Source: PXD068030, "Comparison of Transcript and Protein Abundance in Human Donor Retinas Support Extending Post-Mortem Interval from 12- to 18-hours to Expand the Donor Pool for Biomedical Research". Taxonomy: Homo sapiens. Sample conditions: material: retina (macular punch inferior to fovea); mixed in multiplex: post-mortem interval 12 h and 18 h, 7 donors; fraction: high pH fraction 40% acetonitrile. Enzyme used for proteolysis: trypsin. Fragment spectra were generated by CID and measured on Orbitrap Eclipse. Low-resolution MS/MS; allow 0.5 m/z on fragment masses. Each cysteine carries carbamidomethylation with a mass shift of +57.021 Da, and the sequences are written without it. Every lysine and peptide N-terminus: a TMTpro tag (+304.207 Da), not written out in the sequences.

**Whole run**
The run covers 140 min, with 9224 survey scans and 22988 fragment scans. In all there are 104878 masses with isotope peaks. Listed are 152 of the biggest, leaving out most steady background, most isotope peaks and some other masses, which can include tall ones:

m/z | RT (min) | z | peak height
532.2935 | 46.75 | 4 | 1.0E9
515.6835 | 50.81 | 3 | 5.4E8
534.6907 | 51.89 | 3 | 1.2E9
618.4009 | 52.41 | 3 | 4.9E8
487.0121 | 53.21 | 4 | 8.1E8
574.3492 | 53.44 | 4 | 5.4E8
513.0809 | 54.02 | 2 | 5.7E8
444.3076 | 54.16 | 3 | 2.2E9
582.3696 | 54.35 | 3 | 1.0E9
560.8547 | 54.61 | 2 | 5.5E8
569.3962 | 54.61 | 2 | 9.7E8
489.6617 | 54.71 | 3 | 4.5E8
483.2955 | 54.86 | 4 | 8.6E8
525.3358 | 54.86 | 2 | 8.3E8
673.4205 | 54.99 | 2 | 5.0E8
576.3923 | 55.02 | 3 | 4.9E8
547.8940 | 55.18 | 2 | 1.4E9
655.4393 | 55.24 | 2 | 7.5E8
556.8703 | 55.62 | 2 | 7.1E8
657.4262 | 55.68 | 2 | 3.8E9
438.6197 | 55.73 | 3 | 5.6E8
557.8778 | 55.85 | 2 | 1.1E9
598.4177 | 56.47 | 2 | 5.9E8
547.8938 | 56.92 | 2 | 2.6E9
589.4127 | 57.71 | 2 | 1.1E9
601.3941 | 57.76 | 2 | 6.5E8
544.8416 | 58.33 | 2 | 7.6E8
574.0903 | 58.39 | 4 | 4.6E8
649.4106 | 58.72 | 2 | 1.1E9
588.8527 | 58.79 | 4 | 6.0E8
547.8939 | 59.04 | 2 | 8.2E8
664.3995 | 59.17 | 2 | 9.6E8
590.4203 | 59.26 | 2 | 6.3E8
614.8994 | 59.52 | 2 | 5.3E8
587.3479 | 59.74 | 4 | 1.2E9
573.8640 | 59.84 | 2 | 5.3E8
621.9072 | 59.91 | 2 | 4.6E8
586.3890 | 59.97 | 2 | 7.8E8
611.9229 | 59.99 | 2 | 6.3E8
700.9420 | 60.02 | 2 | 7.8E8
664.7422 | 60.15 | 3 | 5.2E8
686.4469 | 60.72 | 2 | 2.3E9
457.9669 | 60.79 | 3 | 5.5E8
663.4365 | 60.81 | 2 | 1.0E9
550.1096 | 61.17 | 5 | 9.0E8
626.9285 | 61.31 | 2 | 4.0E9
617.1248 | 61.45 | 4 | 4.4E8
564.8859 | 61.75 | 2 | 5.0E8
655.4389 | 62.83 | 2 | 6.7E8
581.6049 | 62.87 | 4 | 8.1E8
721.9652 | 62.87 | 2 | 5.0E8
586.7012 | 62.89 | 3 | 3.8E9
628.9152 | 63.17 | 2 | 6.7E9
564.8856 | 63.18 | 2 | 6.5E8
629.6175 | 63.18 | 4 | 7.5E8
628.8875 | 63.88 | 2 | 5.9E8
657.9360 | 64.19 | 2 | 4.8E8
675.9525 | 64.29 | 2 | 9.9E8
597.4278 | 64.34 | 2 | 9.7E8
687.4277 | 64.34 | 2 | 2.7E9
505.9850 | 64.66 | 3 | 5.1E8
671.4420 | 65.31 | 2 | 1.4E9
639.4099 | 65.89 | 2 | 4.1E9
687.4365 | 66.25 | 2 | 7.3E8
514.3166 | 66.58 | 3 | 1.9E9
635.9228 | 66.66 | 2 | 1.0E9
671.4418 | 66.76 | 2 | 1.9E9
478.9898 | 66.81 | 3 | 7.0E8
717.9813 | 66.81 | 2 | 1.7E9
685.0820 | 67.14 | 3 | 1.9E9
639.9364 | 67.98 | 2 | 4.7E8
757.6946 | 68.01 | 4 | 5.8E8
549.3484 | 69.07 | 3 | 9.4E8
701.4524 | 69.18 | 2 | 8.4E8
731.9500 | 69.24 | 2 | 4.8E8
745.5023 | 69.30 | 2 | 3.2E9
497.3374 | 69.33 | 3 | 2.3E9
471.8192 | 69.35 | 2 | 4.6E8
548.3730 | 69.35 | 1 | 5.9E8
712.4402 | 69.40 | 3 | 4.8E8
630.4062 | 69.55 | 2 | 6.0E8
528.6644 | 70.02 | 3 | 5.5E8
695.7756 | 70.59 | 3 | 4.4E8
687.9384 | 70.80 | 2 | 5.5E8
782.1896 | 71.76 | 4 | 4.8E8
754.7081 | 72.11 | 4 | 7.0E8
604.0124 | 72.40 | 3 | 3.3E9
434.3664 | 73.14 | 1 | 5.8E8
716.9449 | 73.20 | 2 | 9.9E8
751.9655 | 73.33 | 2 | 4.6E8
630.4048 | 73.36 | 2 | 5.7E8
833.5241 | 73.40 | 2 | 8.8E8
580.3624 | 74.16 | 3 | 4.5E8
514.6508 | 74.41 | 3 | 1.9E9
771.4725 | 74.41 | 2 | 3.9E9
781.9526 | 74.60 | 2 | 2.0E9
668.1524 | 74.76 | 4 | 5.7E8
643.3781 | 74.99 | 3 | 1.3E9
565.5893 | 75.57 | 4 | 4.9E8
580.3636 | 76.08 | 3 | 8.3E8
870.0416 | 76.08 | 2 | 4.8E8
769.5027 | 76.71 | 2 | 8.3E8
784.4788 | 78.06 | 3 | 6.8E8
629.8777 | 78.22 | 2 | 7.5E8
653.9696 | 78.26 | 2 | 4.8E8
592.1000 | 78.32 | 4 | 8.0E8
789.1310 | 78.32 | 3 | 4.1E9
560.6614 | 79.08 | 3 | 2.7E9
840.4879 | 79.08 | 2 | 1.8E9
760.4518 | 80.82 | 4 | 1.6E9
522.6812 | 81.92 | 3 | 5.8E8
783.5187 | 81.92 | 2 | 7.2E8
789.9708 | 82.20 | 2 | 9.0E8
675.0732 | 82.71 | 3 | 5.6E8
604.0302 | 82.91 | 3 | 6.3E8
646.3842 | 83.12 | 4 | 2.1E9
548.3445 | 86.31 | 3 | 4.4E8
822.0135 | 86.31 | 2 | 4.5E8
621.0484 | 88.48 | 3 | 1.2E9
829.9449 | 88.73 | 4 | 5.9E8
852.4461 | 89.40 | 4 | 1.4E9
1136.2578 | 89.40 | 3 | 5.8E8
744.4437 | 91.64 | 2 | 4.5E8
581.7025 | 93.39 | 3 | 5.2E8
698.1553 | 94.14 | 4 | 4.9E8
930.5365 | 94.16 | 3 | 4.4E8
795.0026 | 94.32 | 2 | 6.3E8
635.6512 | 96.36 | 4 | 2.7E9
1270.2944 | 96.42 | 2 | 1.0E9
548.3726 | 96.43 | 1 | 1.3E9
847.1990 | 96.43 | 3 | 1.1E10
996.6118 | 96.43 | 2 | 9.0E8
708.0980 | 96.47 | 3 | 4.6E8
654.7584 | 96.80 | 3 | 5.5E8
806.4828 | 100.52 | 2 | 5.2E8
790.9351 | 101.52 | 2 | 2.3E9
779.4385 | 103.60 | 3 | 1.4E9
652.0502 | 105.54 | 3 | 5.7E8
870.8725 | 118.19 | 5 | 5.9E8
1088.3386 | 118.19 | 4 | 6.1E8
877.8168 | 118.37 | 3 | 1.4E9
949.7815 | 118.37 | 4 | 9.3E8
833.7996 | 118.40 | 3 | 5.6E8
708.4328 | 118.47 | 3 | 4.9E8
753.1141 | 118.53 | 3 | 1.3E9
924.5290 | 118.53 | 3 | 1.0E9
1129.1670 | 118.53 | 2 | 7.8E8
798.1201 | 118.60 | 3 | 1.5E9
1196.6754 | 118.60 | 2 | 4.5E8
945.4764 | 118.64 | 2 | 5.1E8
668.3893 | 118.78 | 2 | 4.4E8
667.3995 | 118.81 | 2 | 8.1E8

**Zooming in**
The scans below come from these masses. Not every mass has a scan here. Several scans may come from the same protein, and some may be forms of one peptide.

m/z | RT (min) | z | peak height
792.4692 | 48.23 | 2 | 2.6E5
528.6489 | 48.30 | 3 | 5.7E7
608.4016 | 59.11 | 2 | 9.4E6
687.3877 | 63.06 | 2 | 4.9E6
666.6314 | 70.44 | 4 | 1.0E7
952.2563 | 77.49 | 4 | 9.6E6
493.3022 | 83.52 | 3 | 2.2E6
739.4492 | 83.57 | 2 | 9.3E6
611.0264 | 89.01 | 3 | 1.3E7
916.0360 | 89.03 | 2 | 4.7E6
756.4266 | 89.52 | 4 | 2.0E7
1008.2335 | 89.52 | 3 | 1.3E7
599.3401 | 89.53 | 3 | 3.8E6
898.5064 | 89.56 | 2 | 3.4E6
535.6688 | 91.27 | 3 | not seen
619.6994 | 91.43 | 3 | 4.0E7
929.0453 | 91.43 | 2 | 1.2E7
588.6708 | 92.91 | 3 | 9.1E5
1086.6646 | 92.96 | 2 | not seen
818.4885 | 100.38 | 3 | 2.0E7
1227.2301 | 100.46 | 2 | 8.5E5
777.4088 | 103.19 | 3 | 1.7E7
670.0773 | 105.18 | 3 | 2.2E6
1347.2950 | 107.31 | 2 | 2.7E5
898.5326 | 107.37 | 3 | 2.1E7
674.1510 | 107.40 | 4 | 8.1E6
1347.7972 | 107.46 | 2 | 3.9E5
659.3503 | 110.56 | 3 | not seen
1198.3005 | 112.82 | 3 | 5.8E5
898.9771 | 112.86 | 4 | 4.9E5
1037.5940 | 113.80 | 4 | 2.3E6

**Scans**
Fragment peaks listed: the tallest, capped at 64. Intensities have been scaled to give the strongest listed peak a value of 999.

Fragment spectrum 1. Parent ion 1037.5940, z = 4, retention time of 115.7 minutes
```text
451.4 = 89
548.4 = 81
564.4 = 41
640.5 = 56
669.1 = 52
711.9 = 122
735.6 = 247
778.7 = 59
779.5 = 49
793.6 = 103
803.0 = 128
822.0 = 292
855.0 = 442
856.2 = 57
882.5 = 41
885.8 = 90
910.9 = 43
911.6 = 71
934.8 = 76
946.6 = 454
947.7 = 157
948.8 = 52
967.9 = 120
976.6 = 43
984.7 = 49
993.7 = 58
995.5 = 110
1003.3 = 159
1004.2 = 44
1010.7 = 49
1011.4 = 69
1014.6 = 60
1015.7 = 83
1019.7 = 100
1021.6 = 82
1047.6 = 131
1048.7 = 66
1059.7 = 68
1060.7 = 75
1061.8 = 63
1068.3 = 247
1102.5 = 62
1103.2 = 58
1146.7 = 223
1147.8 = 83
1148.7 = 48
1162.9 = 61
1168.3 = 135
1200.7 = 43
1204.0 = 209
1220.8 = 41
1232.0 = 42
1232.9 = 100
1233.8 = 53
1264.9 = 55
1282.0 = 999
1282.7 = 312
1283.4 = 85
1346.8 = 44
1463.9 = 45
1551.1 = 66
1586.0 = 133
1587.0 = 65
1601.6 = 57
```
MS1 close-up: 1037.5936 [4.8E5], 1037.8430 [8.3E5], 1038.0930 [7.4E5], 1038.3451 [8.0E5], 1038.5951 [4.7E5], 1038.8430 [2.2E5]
Assigned peaks:
451.4 → y1+
564.4 → y2+
946.6 → y6+
1047.6 → y7+
1146.7 → y8+
1346.8 → y10+
1586.0 → y13+
793.6 → y13++
1220.8 → y23++
967.9 → b16++
1003.3 → b17++
1168.3 → b21++
1204.0 → b22++
1282.0 → b24++
1551.1 → b30++
1601.6 → b31++
1463.9 → b12-NH3+
947.7 → y6+ isotope
1048.7 → y7+ isotope
1147.8 → y8+ isotope
1587.0 → y13+ isotope
Top candidate: LLLADENGHVGGLNLLAAGAMAGVPAASLVTPADVIK (highly likely, 90%)
Source protein: Electrogenic aspartate/glutamate antiporter SLC25A12, mitochondrial (SLC25A12, O75746)

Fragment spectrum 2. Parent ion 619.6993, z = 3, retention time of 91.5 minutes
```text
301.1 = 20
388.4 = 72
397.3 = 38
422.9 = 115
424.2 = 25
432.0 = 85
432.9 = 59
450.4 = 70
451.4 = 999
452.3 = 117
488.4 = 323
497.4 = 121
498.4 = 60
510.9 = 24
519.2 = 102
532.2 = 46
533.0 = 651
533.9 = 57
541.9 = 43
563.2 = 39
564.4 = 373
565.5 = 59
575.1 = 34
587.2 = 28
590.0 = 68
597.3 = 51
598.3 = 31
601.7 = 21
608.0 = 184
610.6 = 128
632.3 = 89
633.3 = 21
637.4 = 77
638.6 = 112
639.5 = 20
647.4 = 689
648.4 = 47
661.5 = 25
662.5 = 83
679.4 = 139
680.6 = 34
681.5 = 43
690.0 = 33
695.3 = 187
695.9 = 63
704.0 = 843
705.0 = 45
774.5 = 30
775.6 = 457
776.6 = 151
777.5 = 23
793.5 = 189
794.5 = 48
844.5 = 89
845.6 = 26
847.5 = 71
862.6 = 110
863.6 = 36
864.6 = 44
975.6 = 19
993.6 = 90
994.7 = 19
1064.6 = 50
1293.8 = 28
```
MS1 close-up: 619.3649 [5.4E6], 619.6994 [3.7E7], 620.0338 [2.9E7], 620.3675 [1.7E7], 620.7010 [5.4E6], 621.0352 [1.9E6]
Assigned peaks:
451.4 → y1+
564.4 → y2+
679.4 → y3+
793.5 → y4+
397.3 → y4++
864.6 → y5+
541.9 → y7++
662.5 → b3+
775.6 → b4+
862.6 → b5+
432.0 → b5++
993.6 → b6+
497.4 → b6++
1064.6 → b7+
533.0 → b7++
1293.8 → b9+
647.4 → b9++
704.0 → b10++
661.5 → y3-H2O+
847.5 → y5-NH3+
844.5 → b5-H2O+
422.9 → b5-H2O++
975.6 → b6-H2O+
488.4 → b6-H2O++
638.6 → b9-H2O++
452.3 → y1+ isotope
565.5 → y2+ isotope
680.6 → y3+ isotope
776.6 → b4+ isotope
794.5 → y4+ isotope
845.6 → b5-H2O+ isotope
863.6 → b5+ isotope
994.7 → b6+ isotope
Top candidate: LMLISMANDLK (almost certain, 99%)
Source protein: Dehydrogenase/reductase SDR family member 7 (DHRS7, Q9Y394)

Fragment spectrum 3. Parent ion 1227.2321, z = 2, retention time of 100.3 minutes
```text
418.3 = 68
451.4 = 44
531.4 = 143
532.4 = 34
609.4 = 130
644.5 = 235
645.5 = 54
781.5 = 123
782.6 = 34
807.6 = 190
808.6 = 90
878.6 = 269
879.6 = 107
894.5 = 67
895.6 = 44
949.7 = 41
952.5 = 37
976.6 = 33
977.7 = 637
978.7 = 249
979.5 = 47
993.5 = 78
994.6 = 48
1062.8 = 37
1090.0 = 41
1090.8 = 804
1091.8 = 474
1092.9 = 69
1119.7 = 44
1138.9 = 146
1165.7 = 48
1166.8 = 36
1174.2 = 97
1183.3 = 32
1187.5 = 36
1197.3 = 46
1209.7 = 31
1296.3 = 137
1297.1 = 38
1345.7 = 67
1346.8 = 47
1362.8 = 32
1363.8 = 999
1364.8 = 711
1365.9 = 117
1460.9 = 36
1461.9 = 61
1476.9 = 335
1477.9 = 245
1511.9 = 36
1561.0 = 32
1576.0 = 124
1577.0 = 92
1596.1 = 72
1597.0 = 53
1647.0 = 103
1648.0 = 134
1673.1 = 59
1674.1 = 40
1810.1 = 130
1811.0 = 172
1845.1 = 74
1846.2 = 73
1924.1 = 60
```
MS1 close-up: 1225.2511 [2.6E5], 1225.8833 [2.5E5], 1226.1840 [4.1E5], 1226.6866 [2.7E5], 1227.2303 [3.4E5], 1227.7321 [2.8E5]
Assigned peaks:
451.4 → y1+
609.4 → y3+
781.5 → y5+
894.5 → y6+
993.5 → y7+
1165.7 → y9+
1363.8 → y11+
1476.9 → y12+
1576.0 → y13+
1647.0 → y14+
1810.1 → y15+
418.3 → b1+
531.4 → b2+
644.5 → b3+
807.6 → b4+
878.6 → b5+
977.7 → b6+
1090.8 → b7+
1460.9 → b11+
1673.1 → b13+
1845.1 → b15+
976.6 → y7-NH3+
949.7 → a6+
1062.8 → a7+
532.4 → b2+ isotope
645.5 → b3+ isotope
782.6 → y5+ isotope
808.6 → b4+ isotope
879.6 → b5+ isotope
895.6 → y6+ isotope
978.7 → b6+ isotope
994.6 → y7+ isotope
1091.8 → b7+ isotope
1166.8 → y9+ isotope
1364.8 → y11+ isotope
1477.9 → y12+ isotope
1577.0 → y13+ isotope
1674.1 → b13+ isotope
1811.0 → y15+ isotope
1846.2 → b15+ isotope
Top candidate: LLIYAVLPTGDVIGDSAK (almost certain, 99%)
Source protein: Alpha-2-macroglobulin (A2M, P01023)

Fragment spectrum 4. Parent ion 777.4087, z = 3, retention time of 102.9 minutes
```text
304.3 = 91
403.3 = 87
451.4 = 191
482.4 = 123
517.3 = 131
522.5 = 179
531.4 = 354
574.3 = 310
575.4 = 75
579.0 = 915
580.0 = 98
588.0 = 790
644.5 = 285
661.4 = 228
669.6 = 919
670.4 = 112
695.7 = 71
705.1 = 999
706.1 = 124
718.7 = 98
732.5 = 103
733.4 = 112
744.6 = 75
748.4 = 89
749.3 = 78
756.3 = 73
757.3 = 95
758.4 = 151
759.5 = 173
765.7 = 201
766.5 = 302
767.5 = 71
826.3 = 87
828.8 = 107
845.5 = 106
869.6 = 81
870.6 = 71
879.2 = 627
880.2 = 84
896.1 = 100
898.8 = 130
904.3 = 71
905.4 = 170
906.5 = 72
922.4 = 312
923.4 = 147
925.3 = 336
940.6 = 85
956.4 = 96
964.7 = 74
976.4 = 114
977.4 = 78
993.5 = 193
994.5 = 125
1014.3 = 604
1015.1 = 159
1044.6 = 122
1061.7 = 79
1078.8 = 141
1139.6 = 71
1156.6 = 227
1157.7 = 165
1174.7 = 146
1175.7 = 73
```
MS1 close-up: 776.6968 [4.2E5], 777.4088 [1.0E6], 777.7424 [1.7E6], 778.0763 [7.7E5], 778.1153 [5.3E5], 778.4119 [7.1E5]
Assigned peaks:
304.3 → y2+
403.3 → y3+
517.3 → y4+
574.3 → y5+
661.4 → y6+
922.4 → y8+
993.5 → y9+
1156.6 → y10+
579.0 → y10++
732.5 → b3+
845.5 → b4+
1061.7 → b6+
531.4 → b6++
1174.7 → b7+
588.0 → b7++
669.6 → b8++
705.1 → b9++
879.2 → b12++
964.7 → b14++
1014.3 → b15++
1078.8 → b16++
758.4 → y7-NH3+
905.4 → y8-NH3+
976.4 → y9-NH3+
1139.6 → y10-NH3+
940.6 → y16-H2O++
1044.6 → b6-NH3+
575.4 → y5+ isotope
906.5 → y8-NH3+ isotope
923.4 → y8+ isotope
977.4 → y9-NH3+ isotope
994.5 → y9+ isotope
1175.7 → b7+ isotope
Top candidate: QWLIDTLYAFNSGNVER (almost certain, 99%)
Source protein: 26S proteasome non-ATPase regulatory subunit 13 (PSMD13, Q9UNM6)

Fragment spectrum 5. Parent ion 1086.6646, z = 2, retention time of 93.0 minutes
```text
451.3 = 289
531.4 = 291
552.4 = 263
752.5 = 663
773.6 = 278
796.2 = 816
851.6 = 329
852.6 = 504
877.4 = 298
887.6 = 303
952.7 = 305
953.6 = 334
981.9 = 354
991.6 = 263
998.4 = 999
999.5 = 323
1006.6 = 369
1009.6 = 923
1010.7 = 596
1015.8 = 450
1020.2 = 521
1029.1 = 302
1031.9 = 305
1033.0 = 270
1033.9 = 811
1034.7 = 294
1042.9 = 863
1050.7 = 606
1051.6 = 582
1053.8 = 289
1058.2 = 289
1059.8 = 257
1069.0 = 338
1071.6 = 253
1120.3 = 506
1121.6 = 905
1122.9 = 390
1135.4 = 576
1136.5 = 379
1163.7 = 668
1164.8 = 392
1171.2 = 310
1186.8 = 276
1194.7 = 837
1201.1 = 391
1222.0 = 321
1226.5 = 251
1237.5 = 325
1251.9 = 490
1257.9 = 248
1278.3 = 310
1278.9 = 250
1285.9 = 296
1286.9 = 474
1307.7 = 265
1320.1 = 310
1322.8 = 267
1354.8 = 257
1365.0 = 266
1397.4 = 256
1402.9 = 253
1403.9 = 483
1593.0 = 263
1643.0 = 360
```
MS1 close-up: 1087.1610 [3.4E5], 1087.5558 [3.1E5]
Assigned peaks:
451.3 → y1+
552.4 → y2+
752.5 → y4+
851.6 → y5+
952.7 → y6+
1009.6 → y7+
1122.9 → y8+
1285.9 → y9+
531.4 → b2+
773.6 → b4+
887.6 → b5+
1050.7 → b6+
1163.7 → b7+
991.6 → y7-H2O+
1402.9 → b10-H2O+
1593.0 → a12+
1010.7 → y7+ isotope
1164.8 → b7+ isotope
Top candidate: LIELNYLGTVSLTK (almost certain, 99%)
Source protein: Dehydrogenase/reductase SDR family member 7 (DHRS7, Q9Y394)

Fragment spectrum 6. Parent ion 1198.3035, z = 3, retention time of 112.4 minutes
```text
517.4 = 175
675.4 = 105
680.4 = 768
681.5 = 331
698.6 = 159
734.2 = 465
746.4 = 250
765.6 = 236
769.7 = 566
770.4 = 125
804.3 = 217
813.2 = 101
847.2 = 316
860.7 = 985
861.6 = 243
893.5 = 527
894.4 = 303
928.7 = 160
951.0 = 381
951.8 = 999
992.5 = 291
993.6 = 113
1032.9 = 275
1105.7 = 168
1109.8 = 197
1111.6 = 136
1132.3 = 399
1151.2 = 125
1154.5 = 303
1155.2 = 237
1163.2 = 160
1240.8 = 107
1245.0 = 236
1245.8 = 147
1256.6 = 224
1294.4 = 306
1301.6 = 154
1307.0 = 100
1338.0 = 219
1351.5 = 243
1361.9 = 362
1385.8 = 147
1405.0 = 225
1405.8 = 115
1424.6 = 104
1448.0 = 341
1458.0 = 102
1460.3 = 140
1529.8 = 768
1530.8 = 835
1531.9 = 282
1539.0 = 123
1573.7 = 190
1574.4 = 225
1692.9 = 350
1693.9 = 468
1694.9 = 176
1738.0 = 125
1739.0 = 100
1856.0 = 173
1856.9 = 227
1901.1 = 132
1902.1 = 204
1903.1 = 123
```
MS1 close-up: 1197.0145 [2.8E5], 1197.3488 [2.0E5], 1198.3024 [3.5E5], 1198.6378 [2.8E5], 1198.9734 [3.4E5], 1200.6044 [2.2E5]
Assigned peaks:
675.4 → y6+
746.4 → y7+
893.5 → y8+
992.5 → y9+
1105.7 → y10+
1529.8 → y14+
765.6 → y14++
1692.9 → y15+
847.2 → y15++
1856.0 → y16+
928.7 → y16++
1539.0 → y28++
517.4 → b2+
680.4 → b3+
698.6 → b10++
1738.0 → b14+
1901.1 → b15+
951.0 → b15++
1032.9 → b16++
1245.0 → b20++
1301.6 → b21++
1424.6 → b23++
1573.7 → b26++
681.5 → b3+ isotope
894.4 → y8+ isotope
993.6 → y9+ isotope
1739.0 → b14+ isotope
1856.9 → y16+ isotope
Top candidate: LVYPPGFM(+15.99)GLAASLYYPQQAIVFAQVSGER (highly likely, 90%)
Source protein: MICOS complex subunit MIC26 (APOO, Q9BUR5)

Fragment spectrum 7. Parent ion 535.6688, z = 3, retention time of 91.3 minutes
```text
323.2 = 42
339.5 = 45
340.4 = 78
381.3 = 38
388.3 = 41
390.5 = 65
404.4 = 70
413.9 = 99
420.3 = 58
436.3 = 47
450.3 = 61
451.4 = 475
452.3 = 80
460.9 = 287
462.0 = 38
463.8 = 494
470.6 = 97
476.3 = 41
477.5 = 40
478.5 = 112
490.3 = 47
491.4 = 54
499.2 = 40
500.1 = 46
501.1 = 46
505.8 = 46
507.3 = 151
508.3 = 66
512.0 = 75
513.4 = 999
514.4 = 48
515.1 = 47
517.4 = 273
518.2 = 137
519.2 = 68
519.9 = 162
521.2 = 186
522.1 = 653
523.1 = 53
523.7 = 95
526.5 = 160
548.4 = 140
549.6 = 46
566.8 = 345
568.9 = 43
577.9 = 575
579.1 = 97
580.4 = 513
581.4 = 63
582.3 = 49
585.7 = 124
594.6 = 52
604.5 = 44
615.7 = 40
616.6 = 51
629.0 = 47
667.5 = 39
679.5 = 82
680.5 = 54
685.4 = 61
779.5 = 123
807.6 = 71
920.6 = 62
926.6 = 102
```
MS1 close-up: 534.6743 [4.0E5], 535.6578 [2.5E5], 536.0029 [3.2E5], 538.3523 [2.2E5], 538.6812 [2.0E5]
Assigned peaks:
451.4 → y1+
580.4 → y2+
679.5 → y3+
413.9 → y4++
470.6 → y5++
521.2 → y6++
779.5 → b4+
926.6 → b5+
463.8 → b5++
513.4 → b6++
577.9 → b7++ or y7++
581.4 → y2+ isotope
Top candidate: FITLFVEK (almost certain, 99%)
Source protein: AMSH-like protease (STAMBPL1, Q96FJ0)

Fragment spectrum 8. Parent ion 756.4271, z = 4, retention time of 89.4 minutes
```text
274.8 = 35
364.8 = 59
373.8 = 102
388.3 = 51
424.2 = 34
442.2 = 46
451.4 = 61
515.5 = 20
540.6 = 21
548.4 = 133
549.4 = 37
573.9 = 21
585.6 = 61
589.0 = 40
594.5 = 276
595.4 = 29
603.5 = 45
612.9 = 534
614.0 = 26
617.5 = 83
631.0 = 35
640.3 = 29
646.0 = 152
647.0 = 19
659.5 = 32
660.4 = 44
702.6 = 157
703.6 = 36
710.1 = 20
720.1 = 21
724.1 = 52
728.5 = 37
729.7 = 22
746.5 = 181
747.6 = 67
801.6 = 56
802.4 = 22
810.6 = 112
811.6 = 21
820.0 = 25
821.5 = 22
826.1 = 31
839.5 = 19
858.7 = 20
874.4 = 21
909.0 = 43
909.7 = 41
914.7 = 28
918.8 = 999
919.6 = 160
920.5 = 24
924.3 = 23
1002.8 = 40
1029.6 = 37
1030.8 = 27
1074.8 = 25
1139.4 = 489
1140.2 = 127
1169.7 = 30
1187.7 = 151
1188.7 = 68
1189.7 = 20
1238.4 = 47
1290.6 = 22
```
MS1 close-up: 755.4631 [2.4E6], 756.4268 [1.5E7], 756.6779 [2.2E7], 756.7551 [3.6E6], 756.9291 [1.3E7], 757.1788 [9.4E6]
Assigned peaks:
451.4 → y1+
548.4 → y2+
274.8 → y2++
746.5 → y4+
373.8 → y4++
1187.7 → y9+
594.5 → y9++
810.6 → y10++
924.3 → y13++
1029.6 → b5+
617.5 → b7++
1290.6 → b8+
646.0 → b8++
702.6 → b9++
918.8 → b10++
1002.8 → b12++
1074.8 → b14++
1139.4 → b15++
1238.4 → b17++
728.5 → y4-H2O+
1169.7 → y9-H2O+
549.4 → y2+ isotope
729.7 → y4-H2O+ isotope
747.6 → y4+ isotope
1030.8 → b5+ isotope
1188.7 → y9+ isotope
Top candidate: WFYIDFGGLKPAGSEPTPK (almost certain, 99%)
Source protein: Electrogenic aspartate/glutamate antiporter SLC25A12, mitochondrial (SLC25A12, O75746)

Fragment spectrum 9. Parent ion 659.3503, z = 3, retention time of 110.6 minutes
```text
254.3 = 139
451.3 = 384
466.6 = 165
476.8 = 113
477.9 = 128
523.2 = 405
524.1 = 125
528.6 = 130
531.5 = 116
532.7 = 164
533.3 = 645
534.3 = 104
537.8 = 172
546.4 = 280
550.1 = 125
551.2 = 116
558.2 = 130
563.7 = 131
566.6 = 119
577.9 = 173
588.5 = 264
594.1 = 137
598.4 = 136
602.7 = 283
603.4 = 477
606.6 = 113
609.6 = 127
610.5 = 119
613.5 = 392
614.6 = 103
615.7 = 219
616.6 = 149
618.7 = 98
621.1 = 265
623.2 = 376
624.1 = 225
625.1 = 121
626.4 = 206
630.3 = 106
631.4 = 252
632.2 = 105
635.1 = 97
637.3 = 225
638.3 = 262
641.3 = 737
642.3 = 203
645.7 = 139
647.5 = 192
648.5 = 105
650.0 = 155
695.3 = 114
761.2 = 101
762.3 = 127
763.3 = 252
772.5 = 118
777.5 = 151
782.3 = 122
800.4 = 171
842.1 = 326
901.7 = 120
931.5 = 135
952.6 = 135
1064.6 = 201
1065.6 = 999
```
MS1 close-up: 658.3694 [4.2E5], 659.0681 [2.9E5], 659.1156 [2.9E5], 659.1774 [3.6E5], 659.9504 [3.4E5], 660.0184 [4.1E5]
Assigned peaks:
800.4 → y6+
931.5 → y7+
602.7 → y9++
546.4 → b2+
772.5 → b4+
777.5 → b10++
901.7 → b12++
842.1 → b11-H2O++
631.4 → a3+
523.2 → y8++ or b6++
Top candidate: IQLLCLMEM(+15.99)TFTR (about even, 60%) or IQLLCLM(+15.99)EMTFTR (less likely, 35%)
Positional isomers that this scan does not fully resolve.
Source protein: 26S proteasome non-ATPase regulatory subunit 13 (PSMD13, Q9UNM6)

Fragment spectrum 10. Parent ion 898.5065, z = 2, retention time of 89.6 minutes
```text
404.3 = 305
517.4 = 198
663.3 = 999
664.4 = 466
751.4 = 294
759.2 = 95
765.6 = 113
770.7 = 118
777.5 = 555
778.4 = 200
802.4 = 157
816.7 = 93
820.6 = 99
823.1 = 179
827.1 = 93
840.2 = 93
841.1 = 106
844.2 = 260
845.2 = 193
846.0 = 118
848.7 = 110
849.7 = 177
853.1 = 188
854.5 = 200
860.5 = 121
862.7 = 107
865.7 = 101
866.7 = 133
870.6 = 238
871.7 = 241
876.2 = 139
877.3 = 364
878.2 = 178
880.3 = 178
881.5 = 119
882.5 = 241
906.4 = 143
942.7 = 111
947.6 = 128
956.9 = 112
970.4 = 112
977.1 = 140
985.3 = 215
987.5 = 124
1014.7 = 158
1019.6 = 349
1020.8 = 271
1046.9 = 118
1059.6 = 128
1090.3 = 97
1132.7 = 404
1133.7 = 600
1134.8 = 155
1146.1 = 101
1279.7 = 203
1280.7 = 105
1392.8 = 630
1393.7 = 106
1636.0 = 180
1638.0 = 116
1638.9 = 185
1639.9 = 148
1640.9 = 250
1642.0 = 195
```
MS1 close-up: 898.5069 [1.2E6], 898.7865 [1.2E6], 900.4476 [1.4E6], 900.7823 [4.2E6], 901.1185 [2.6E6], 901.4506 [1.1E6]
Assigned peaks:
663.3 → y6+
906.4 → y9+
1019.6 → y10+
1132.7 → y11+
1279.7 → y12+
1392.8 → y13+
404.3 → b1+
517.4 → b2+
777.5 → b4+
947.6 → b6+
1133.7 → b8+
862.7 → a5+
1134.8 → b8+ isotope
1280.7 → y12+ isotope
1393.7 → y13+ isotope
Top candidate: VLFLLGADGGCITR (almost certain, 99%)
Source protein: NADH-ubiquinone oxidoreductase 75 kDa subunit, mitochondrial (NDUFS1, P28331)

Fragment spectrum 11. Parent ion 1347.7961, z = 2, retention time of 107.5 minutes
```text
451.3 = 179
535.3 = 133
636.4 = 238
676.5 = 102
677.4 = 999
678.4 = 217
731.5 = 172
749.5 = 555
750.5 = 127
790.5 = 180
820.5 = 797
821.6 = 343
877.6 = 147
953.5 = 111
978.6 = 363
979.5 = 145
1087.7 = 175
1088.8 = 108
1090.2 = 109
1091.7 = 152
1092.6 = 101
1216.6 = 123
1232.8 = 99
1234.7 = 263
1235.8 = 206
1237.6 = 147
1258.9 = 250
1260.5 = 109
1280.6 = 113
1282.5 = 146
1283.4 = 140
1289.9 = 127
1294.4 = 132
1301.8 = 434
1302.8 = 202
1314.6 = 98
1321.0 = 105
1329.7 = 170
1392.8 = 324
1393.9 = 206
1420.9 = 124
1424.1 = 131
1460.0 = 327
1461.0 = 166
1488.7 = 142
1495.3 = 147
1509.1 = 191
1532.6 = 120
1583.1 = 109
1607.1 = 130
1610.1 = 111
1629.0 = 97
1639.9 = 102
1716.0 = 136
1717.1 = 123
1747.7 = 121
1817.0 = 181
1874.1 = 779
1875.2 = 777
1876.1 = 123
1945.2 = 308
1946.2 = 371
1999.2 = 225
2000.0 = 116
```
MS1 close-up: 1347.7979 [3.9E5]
Assigned peaks:
451.3 → y1+
677.4 → y3+
790.5 → y4+
877.6 → y5+
978.6 → y6+
1091.7 → y7+
1301.8 → y9+
1460.0 → y11+
1607.1 → y12+
1874.1 → y15+
1945.2 → y16+
535.3 → b2+
636.4 → b3+
749.5 → b4+
820.5 → b5+
1087.7 → b8+
1234.7 → b9+
1392.8 → b11+
1716.0 → b14+
1817.0 → b15+
731.5 → b4-H2O+
1999.2 → b17-H2O+
678.4 → y3+ isotope
750.5 → b4+ isotope
821.6 → b5+ isotope
979.5 → y6+ isotope
1088.8 → b8+ isotope
1092.6 → y7+ isotope
1235.8 → b9+ isotope
1302.8 → y9+ isotope
1393.9 → b11+ isotope
1461.0 → y11+ isotope
1717.1 → b14+ isotope
1875.2 → y15+ isotope
1946.2 → y16+ isotope
2000.0 → b17-H2O+ isotope
Top candidate: VMTIAPGLFGTPLLTSLPEK with an M+1 precursor (almost certain, 99%)
Source protein: 3-hydroxyacyl-CoA dehydrogenase type-2 (HSD17B10, Q99714)

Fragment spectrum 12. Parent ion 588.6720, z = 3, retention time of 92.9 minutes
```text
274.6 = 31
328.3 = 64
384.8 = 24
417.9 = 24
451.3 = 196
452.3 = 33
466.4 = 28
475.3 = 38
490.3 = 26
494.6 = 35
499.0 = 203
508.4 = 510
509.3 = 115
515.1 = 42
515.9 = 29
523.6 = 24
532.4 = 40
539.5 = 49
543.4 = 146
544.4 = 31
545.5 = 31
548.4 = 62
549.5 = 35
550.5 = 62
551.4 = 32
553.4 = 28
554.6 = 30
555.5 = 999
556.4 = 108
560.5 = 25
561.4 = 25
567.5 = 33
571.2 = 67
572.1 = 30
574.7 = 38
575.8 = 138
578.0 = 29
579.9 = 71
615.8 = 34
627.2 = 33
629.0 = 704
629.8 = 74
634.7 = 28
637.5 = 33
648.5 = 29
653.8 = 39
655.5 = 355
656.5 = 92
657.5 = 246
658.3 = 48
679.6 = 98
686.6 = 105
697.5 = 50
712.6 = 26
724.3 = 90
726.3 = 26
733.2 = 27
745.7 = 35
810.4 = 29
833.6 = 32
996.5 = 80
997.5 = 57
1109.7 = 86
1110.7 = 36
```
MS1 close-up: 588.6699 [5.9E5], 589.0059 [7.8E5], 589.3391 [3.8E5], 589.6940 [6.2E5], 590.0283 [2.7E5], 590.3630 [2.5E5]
Assigned peaks:
451.3 → y1+
508.4 → y2+
655.5 → y3+
328.3 → y3++
384.8 → y4++
466.4 → y5++
532.4 → b2+
833.6 → b4+
996.5 → b5+
499.0 → b5++
1109.7 → b6+
555.5 → b6++
629.0 → b7++
637.5 → y3-H2O+
657.5 → b8++ or y8-H2O++
452.3 → y1+ isotope
509.3 → y2+ isotope
656.5 → y3+ isotope
997.5 → b5+ isotope
1110.7 → b6+ isotope
Top candidate: QVWDYLFGK (almost certain, 99%)
Source protein: Actin-related protein 6 (ACTR6, Q9GZN1)

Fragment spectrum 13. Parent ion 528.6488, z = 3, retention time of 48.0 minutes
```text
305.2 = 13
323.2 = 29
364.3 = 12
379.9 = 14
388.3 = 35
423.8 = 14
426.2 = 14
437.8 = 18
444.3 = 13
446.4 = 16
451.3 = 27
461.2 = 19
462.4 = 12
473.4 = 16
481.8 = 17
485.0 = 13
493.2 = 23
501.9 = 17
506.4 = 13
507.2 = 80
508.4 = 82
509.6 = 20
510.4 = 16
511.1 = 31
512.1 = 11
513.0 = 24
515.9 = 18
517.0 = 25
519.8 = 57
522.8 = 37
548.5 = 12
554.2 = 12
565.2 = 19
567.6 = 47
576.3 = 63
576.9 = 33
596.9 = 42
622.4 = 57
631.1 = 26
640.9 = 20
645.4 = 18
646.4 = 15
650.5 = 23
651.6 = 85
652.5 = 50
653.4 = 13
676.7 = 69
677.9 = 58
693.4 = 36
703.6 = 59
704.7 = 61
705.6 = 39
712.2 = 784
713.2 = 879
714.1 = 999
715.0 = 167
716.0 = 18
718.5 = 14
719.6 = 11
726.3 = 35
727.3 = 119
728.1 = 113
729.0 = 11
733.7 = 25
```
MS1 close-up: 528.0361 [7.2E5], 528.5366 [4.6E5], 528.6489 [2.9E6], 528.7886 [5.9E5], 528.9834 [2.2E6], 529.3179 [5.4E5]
Assigned peaks:
451.3 → y1+
622.4 → y3+
693.4 → y4+
727.3 → b3-NH3+
Top candidate: RPWFAGNK (highly likely, 90%)
Source protein: Glutathione S-transferase Mu 1 (GSTM1, P09488)

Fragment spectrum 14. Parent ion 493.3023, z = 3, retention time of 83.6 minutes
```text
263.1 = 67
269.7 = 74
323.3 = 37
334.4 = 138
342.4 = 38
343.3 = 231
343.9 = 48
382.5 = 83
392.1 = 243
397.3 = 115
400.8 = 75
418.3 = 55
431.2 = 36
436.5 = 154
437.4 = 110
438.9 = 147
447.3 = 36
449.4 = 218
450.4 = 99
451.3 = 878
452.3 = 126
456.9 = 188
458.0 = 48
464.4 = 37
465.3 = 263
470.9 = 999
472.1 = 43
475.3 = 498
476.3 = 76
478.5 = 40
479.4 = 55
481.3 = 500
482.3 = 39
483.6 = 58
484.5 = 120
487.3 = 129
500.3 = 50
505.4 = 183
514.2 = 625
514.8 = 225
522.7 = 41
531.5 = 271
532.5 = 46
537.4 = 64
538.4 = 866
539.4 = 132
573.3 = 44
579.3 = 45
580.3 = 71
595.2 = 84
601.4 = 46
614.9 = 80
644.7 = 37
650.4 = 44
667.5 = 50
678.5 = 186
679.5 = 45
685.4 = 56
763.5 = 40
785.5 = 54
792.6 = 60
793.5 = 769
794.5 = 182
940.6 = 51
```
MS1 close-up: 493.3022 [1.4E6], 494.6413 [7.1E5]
Assigned peaks:
451.3 → y1+
538.4 → y2+
269.7 → y2++
685.4 → y3+
343.3 → y3++
400.8 → y4++
418.3 → b1+
531.5 → b2+
678.5 → b3+
793.5 → b4+
397.3 → b4++
940.6 → b5+
470.9 → b5++
514.2 → b6++
667.5 → y3-H2O+
465.3 → y5-H2O++
505.4 → b6-H2O++
487.3 → prec-H2O+++
452.3 → y1+ isotope
532.5 → b2+ isotope
539.4 → y2+ isotope
679.5 → b3+ isotope
794.5 → b4+ isotope
Top candidate: LLFDFSK (almost certain, 98%)
Source protein: Electrogenic sodium bicarbonate cotransporter 4 (SLC4A5, Q9BY07)

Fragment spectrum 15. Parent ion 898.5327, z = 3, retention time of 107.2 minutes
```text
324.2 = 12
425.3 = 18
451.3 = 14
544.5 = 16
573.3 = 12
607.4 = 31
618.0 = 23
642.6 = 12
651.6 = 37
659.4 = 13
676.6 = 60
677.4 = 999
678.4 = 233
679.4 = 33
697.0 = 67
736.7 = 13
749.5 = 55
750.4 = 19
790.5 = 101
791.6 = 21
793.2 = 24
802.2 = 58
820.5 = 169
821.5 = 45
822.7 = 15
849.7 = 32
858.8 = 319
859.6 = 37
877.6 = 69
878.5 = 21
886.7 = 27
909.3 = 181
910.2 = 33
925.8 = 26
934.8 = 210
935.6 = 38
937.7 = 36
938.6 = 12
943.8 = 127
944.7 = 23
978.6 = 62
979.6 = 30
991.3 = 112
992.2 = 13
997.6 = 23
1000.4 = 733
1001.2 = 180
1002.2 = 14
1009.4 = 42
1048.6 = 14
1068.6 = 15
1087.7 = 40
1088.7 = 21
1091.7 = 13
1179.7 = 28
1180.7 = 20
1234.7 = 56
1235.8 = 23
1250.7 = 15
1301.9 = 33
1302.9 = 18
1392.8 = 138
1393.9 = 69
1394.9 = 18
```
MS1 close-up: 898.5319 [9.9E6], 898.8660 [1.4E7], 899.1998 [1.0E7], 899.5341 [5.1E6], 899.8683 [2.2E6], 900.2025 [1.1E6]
Assigned peaks:
451.3 → y1+
677.4 → y3+
790.5 → y4+
877.6 → y5+
978.6 → y6+
1091.7 → y7+
1301.9 → y9+
651.6 → y9++
937.7 → y15++
749.5 → b4+
820.5 → b5+
1087.7 → b8+
1234.7 → b9+
1392.8 → b11+
697.0 → b11++
802.2 → b13++
858.8 → b14++
909.3 → b15++
849.7 → b14-H2O++
943.8 → b16-H2O++
1000.4 → b17-H2O++
678.4 → y3+ isotope
750.4 → b4+ isotope
791.6 → y4+ isotope
821.5 → b5+ isotope
878.5 → y5+ isotope
979.6 → y6+ isotope
1088.7 → b8+ isotope
1235.8 → b9+ isotope
1302.9 → y9+ isotope
1393.9 → b11+ isotope
Top candidate: VMTIAPGLFGTPLLTSLPEK (almost certain, 99%)
Source protein: 3-hydroxyacyl-CoA dehydrogenase type-2 (HSD17B10, Q99714)

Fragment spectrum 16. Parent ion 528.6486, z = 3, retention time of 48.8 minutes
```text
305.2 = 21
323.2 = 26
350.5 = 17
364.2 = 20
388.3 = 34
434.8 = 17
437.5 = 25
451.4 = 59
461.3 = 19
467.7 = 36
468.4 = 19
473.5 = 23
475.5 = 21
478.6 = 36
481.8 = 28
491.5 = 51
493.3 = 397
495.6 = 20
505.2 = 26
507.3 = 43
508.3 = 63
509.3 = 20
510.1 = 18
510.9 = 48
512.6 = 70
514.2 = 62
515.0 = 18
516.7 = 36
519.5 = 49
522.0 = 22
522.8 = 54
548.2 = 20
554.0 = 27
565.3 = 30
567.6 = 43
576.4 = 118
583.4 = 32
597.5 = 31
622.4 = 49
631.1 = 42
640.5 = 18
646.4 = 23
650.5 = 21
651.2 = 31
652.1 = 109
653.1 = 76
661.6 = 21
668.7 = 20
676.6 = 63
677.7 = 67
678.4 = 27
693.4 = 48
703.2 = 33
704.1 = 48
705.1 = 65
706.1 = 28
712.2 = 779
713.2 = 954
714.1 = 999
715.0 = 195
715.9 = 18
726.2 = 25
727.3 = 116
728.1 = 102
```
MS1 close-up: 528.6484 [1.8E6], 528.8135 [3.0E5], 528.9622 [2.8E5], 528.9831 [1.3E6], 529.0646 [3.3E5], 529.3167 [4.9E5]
The same precursor as scan 13. The peaks in common include that scan's y1+, y3+ and y4+.
Assigned peaks:
451.4 → y1+
565.3 → y2+
622.4 → y3+
693.4 → y4+
727.3 → b3-NH3+
Top candidate: RPWFAGNK (highly likely, 90%)
Source protein: Glutathione S-transferase Mu 1 (GSTM1, P09488)

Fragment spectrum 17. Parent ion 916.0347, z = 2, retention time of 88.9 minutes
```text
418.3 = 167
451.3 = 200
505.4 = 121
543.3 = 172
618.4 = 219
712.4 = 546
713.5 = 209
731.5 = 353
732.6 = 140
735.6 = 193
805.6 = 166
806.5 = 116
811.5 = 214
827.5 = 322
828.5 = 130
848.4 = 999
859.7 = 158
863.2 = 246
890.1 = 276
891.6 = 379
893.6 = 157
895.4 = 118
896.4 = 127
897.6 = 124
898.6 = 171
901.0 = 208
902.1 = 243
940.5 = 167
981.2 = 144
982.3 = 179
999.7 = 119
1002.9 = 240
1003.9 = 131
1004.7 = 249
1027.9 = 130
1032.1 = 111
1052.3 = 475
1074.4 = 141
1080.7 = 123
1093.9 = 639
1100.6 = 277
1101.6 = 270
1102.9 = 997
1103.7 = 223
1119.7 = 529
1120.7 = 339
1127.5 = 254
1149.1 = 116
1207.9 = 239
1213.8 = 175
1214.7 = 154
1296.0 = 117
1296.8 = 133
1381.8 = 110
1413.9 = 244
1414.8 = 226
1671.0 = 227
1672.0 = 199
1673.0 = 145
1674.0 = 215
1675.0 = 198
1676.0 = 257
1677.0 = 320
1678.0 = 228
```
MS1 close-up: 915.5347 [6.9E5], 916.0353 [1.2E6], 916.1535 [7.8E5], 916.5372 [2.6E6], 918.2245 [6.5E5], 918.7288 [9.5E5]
Assigned peaks:
451.3 → y1+
712.4 → y3+
827.5 → y4+
940.5 → y5+
1100.6 → y6+
1213.8 → y7+
1413.9 → y9+
418.3 → b1+
505.4 → b2+
618.4 → b3+
731.5 → b4+
891.6 → b5+
1004.7 → b6+
1119.7 → b7+
732.6 → b4+ isotope
828.5 → y4+ isotope
1120.7 → b7+ isotope
1214.7 → y7+ isotope
1414.8 → y9+ isotope
Top candidate: LSLLCIDFNK (almost certain, 99%)
Source protein: Thimet oligopeptidase (THOP1, P52888)

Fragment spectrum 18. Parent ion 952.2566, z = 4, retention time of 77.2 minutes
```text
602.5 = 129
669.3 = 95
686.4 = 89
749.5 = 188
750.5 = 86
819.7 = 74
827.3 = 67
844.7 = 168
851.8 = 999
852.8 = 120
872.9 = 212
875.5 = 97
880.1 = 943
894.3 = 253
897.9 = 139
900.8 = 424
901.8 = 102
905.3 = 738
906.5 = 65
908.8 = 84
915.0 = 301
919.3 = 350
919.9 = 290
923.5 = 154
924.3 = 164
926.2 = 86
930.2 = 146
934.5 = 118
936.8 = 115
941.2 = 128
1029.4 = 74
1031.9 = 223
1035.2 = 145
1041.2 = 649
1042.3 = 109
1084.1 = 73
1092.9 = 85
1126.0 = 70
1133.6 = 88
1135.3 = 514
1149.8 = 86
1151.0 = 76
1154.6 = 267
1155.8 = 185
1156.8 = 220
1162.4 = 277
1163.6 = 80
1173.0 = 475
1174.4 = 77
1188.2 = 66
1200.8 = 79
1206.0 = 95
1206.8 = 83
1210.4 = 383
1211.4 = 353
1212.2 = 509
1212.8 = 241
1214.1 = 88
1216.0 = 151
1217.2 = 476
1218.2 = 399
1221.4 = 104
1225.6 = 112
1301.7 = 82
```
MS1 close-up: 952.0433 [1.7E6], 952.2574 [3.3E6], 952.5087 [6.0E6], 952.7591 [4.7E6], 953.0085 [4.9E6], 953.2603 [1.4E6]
Assigned peaks: no ion series assigned
Top candidate: unknown

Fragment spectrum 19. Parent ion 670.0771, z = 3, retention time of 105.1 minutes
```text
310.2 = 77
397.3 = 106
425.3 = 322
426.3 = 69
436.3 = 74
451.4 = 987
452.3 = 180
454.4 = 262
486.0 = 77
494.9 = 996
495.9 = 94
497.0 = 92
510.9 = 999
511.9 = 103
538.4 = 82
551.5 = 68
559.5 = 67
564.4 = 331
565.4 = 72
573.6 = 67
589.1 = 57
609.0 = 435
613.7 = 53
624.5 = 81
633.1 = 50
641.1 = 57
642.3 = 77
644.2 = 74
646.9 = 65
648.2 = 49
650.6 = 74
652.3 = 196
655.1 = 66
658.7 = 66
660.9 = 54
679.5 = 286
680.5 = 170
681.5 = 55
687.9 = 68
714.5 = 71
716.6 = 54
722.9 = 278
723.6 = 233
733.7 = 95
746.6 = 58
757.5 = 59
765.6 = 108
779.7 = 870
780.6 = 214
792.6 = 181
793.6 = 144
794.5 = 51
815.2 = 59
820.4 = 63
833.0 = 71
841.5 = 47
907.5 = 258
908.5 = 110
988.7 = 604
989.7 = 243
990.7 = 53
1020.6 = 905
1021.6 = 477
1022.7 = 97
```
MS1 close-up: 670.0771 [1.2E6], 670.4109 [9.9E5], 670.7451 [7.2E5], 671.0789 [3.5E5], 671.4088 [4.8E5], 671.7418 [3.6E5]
Assigned peaks:
451.4 → y1+
564.4 → y2+
679.5 → y3+
792.6 → y4+
988.7 → y6+
494.9 → y6++
551.5 → y7++
436.3 → b1+
907.5 → b5+
454.4 → b5++
1020.6 → b6+
510.9 → b6++
559.5 → b7++
722.9 → b10++
779.7 → b11++
452.3 → y1+ isotope
565.4 → y2+ isotope
908.5 → b5+ isotope
989.7 → y6+ isotope
1021.6 → b6+ isotope
Top candidate: MPFINIPVLDIK (almost certain, 99%)
Source protein: Reversion-inducing cysteine-rich protein with Kazal motifs (RECK, O95980)

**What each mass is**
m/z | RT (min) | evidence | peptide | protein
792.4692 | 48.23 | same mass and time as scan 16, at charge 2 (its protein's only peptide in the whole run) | RPWFAGNK | GSTM1 (rests on one peptide)
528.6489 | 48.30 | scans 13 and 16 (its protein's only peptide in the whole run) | RPWFAGNK | GSTM1 (rests on one peptide)
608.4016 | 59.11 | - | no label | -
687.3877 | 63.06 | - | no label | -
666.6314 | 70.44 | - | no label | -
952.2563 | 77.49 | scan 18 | no label | -
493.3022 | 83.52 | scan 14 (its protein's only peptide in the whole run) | LLFDFSK | SLC4A5 (rests on one peptide)
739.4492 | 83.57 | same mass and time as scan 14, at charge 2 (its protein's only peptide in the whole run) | LLFDFSK | SLC4A5 (rests on one peptide)
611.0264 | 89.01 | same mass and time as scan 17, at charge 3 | LSLLCIDFNK | THOP1
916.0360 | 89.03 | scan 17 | LSLLCIDFNK | THOP1
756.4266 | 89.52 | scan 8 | WFYIDFGGLKPAGSEPTPK | SLC25A12
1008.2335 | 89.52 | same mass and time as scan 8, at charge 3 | WFYIDFGGLKPAGSEPTPK | SLC25A12
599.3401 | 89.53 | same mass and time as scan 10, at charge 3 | VLFLLGADGGCITR | NDUFS1
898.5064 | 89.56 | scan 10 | VLFLLGADGGCITR | NDUFS1
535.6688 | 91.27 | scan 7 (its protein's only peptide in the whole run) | FITLFVEK | STAMBPL1 (rests on one peptide)
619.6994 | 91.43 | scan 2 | LMLISMANDLK | DHRS7
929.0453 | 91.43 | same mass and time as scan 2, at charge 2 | LMLISMANDLK | DHRS7
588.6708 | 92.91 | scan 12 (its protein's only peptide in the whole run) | QVWDYLFGK | ACTR6 (rests on one peptide)
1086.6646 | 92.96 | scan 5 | LIELNYLGTVSLTK | DHRS7
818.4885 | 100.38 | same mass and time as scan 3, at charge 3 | LLIYAVLPTGDVIGDSAK | A2M
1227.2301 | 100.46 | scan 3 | LLIYAVLPTGDVIGDSAK | A2M
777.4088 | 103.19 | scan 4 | QWLIDTLYAFNSGNVER | PSMD13
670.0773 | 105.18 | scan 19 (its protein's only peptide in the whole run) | MPFINIPVLDIK | RECK (rests on one peptide)
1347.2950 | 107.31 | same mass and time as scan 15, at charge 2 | VMTIAPGLFGTPLLTSLPEK | HSD17B10
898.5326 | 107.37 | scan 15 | VMTIAPGLFGTPLLTSLPEK | HSD17B10
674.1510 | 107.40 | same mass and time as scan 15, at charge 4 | VMTIAPGLFGTPLLTSLPEK | HSD17B10
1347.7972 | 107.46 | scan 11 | VMTIAPGLFGTPLLTSLPEK with an M+1 precursor | HSD17B10
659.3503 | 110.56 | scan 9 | IQLLCLMEM(+15.99)TFTR (site uncertain) | PSMD13
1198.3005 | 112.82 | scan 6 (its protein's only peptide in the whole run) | LVYPPGFM(+15.99)GLAASLYYPQQAIVFAQVSGER | APOO (rests on one peptide)
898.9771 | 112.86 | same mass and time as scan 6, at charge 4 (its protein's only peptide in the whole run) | LVYPPGFM(+15.99)GLAASLYYPQQAIVFAQVSGER | APOO (rests on one peptide)
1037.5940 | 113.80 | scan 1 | LLLADENGHVGGLNLLAAGAMAGVPAASLVTPADVIK | SLC25A12

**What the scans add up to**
- Scans 1 and 8: 2 peptides of Electrogenic aspartate/glutamate antiporter SLC25A12, mitochondrial (SLC25A12, O75746). These scans cover residues 507-543 and 604-622 of its 678 residues.
- Scans 2 and 5: 2 peptides of Dehydrogenase/reductase SDR family member 7 (DHRS7, Q9Y394). These scans cover residues 158-171 and 272-282 of its 339 residues.
- Scans 4 and 9: 2 peptides of 26S proteasome non-ATPase regulatory subunit 13 (PSMD13, Q9UNM6). These scans cover residues 231-247 and 272-284 of its 376 residues.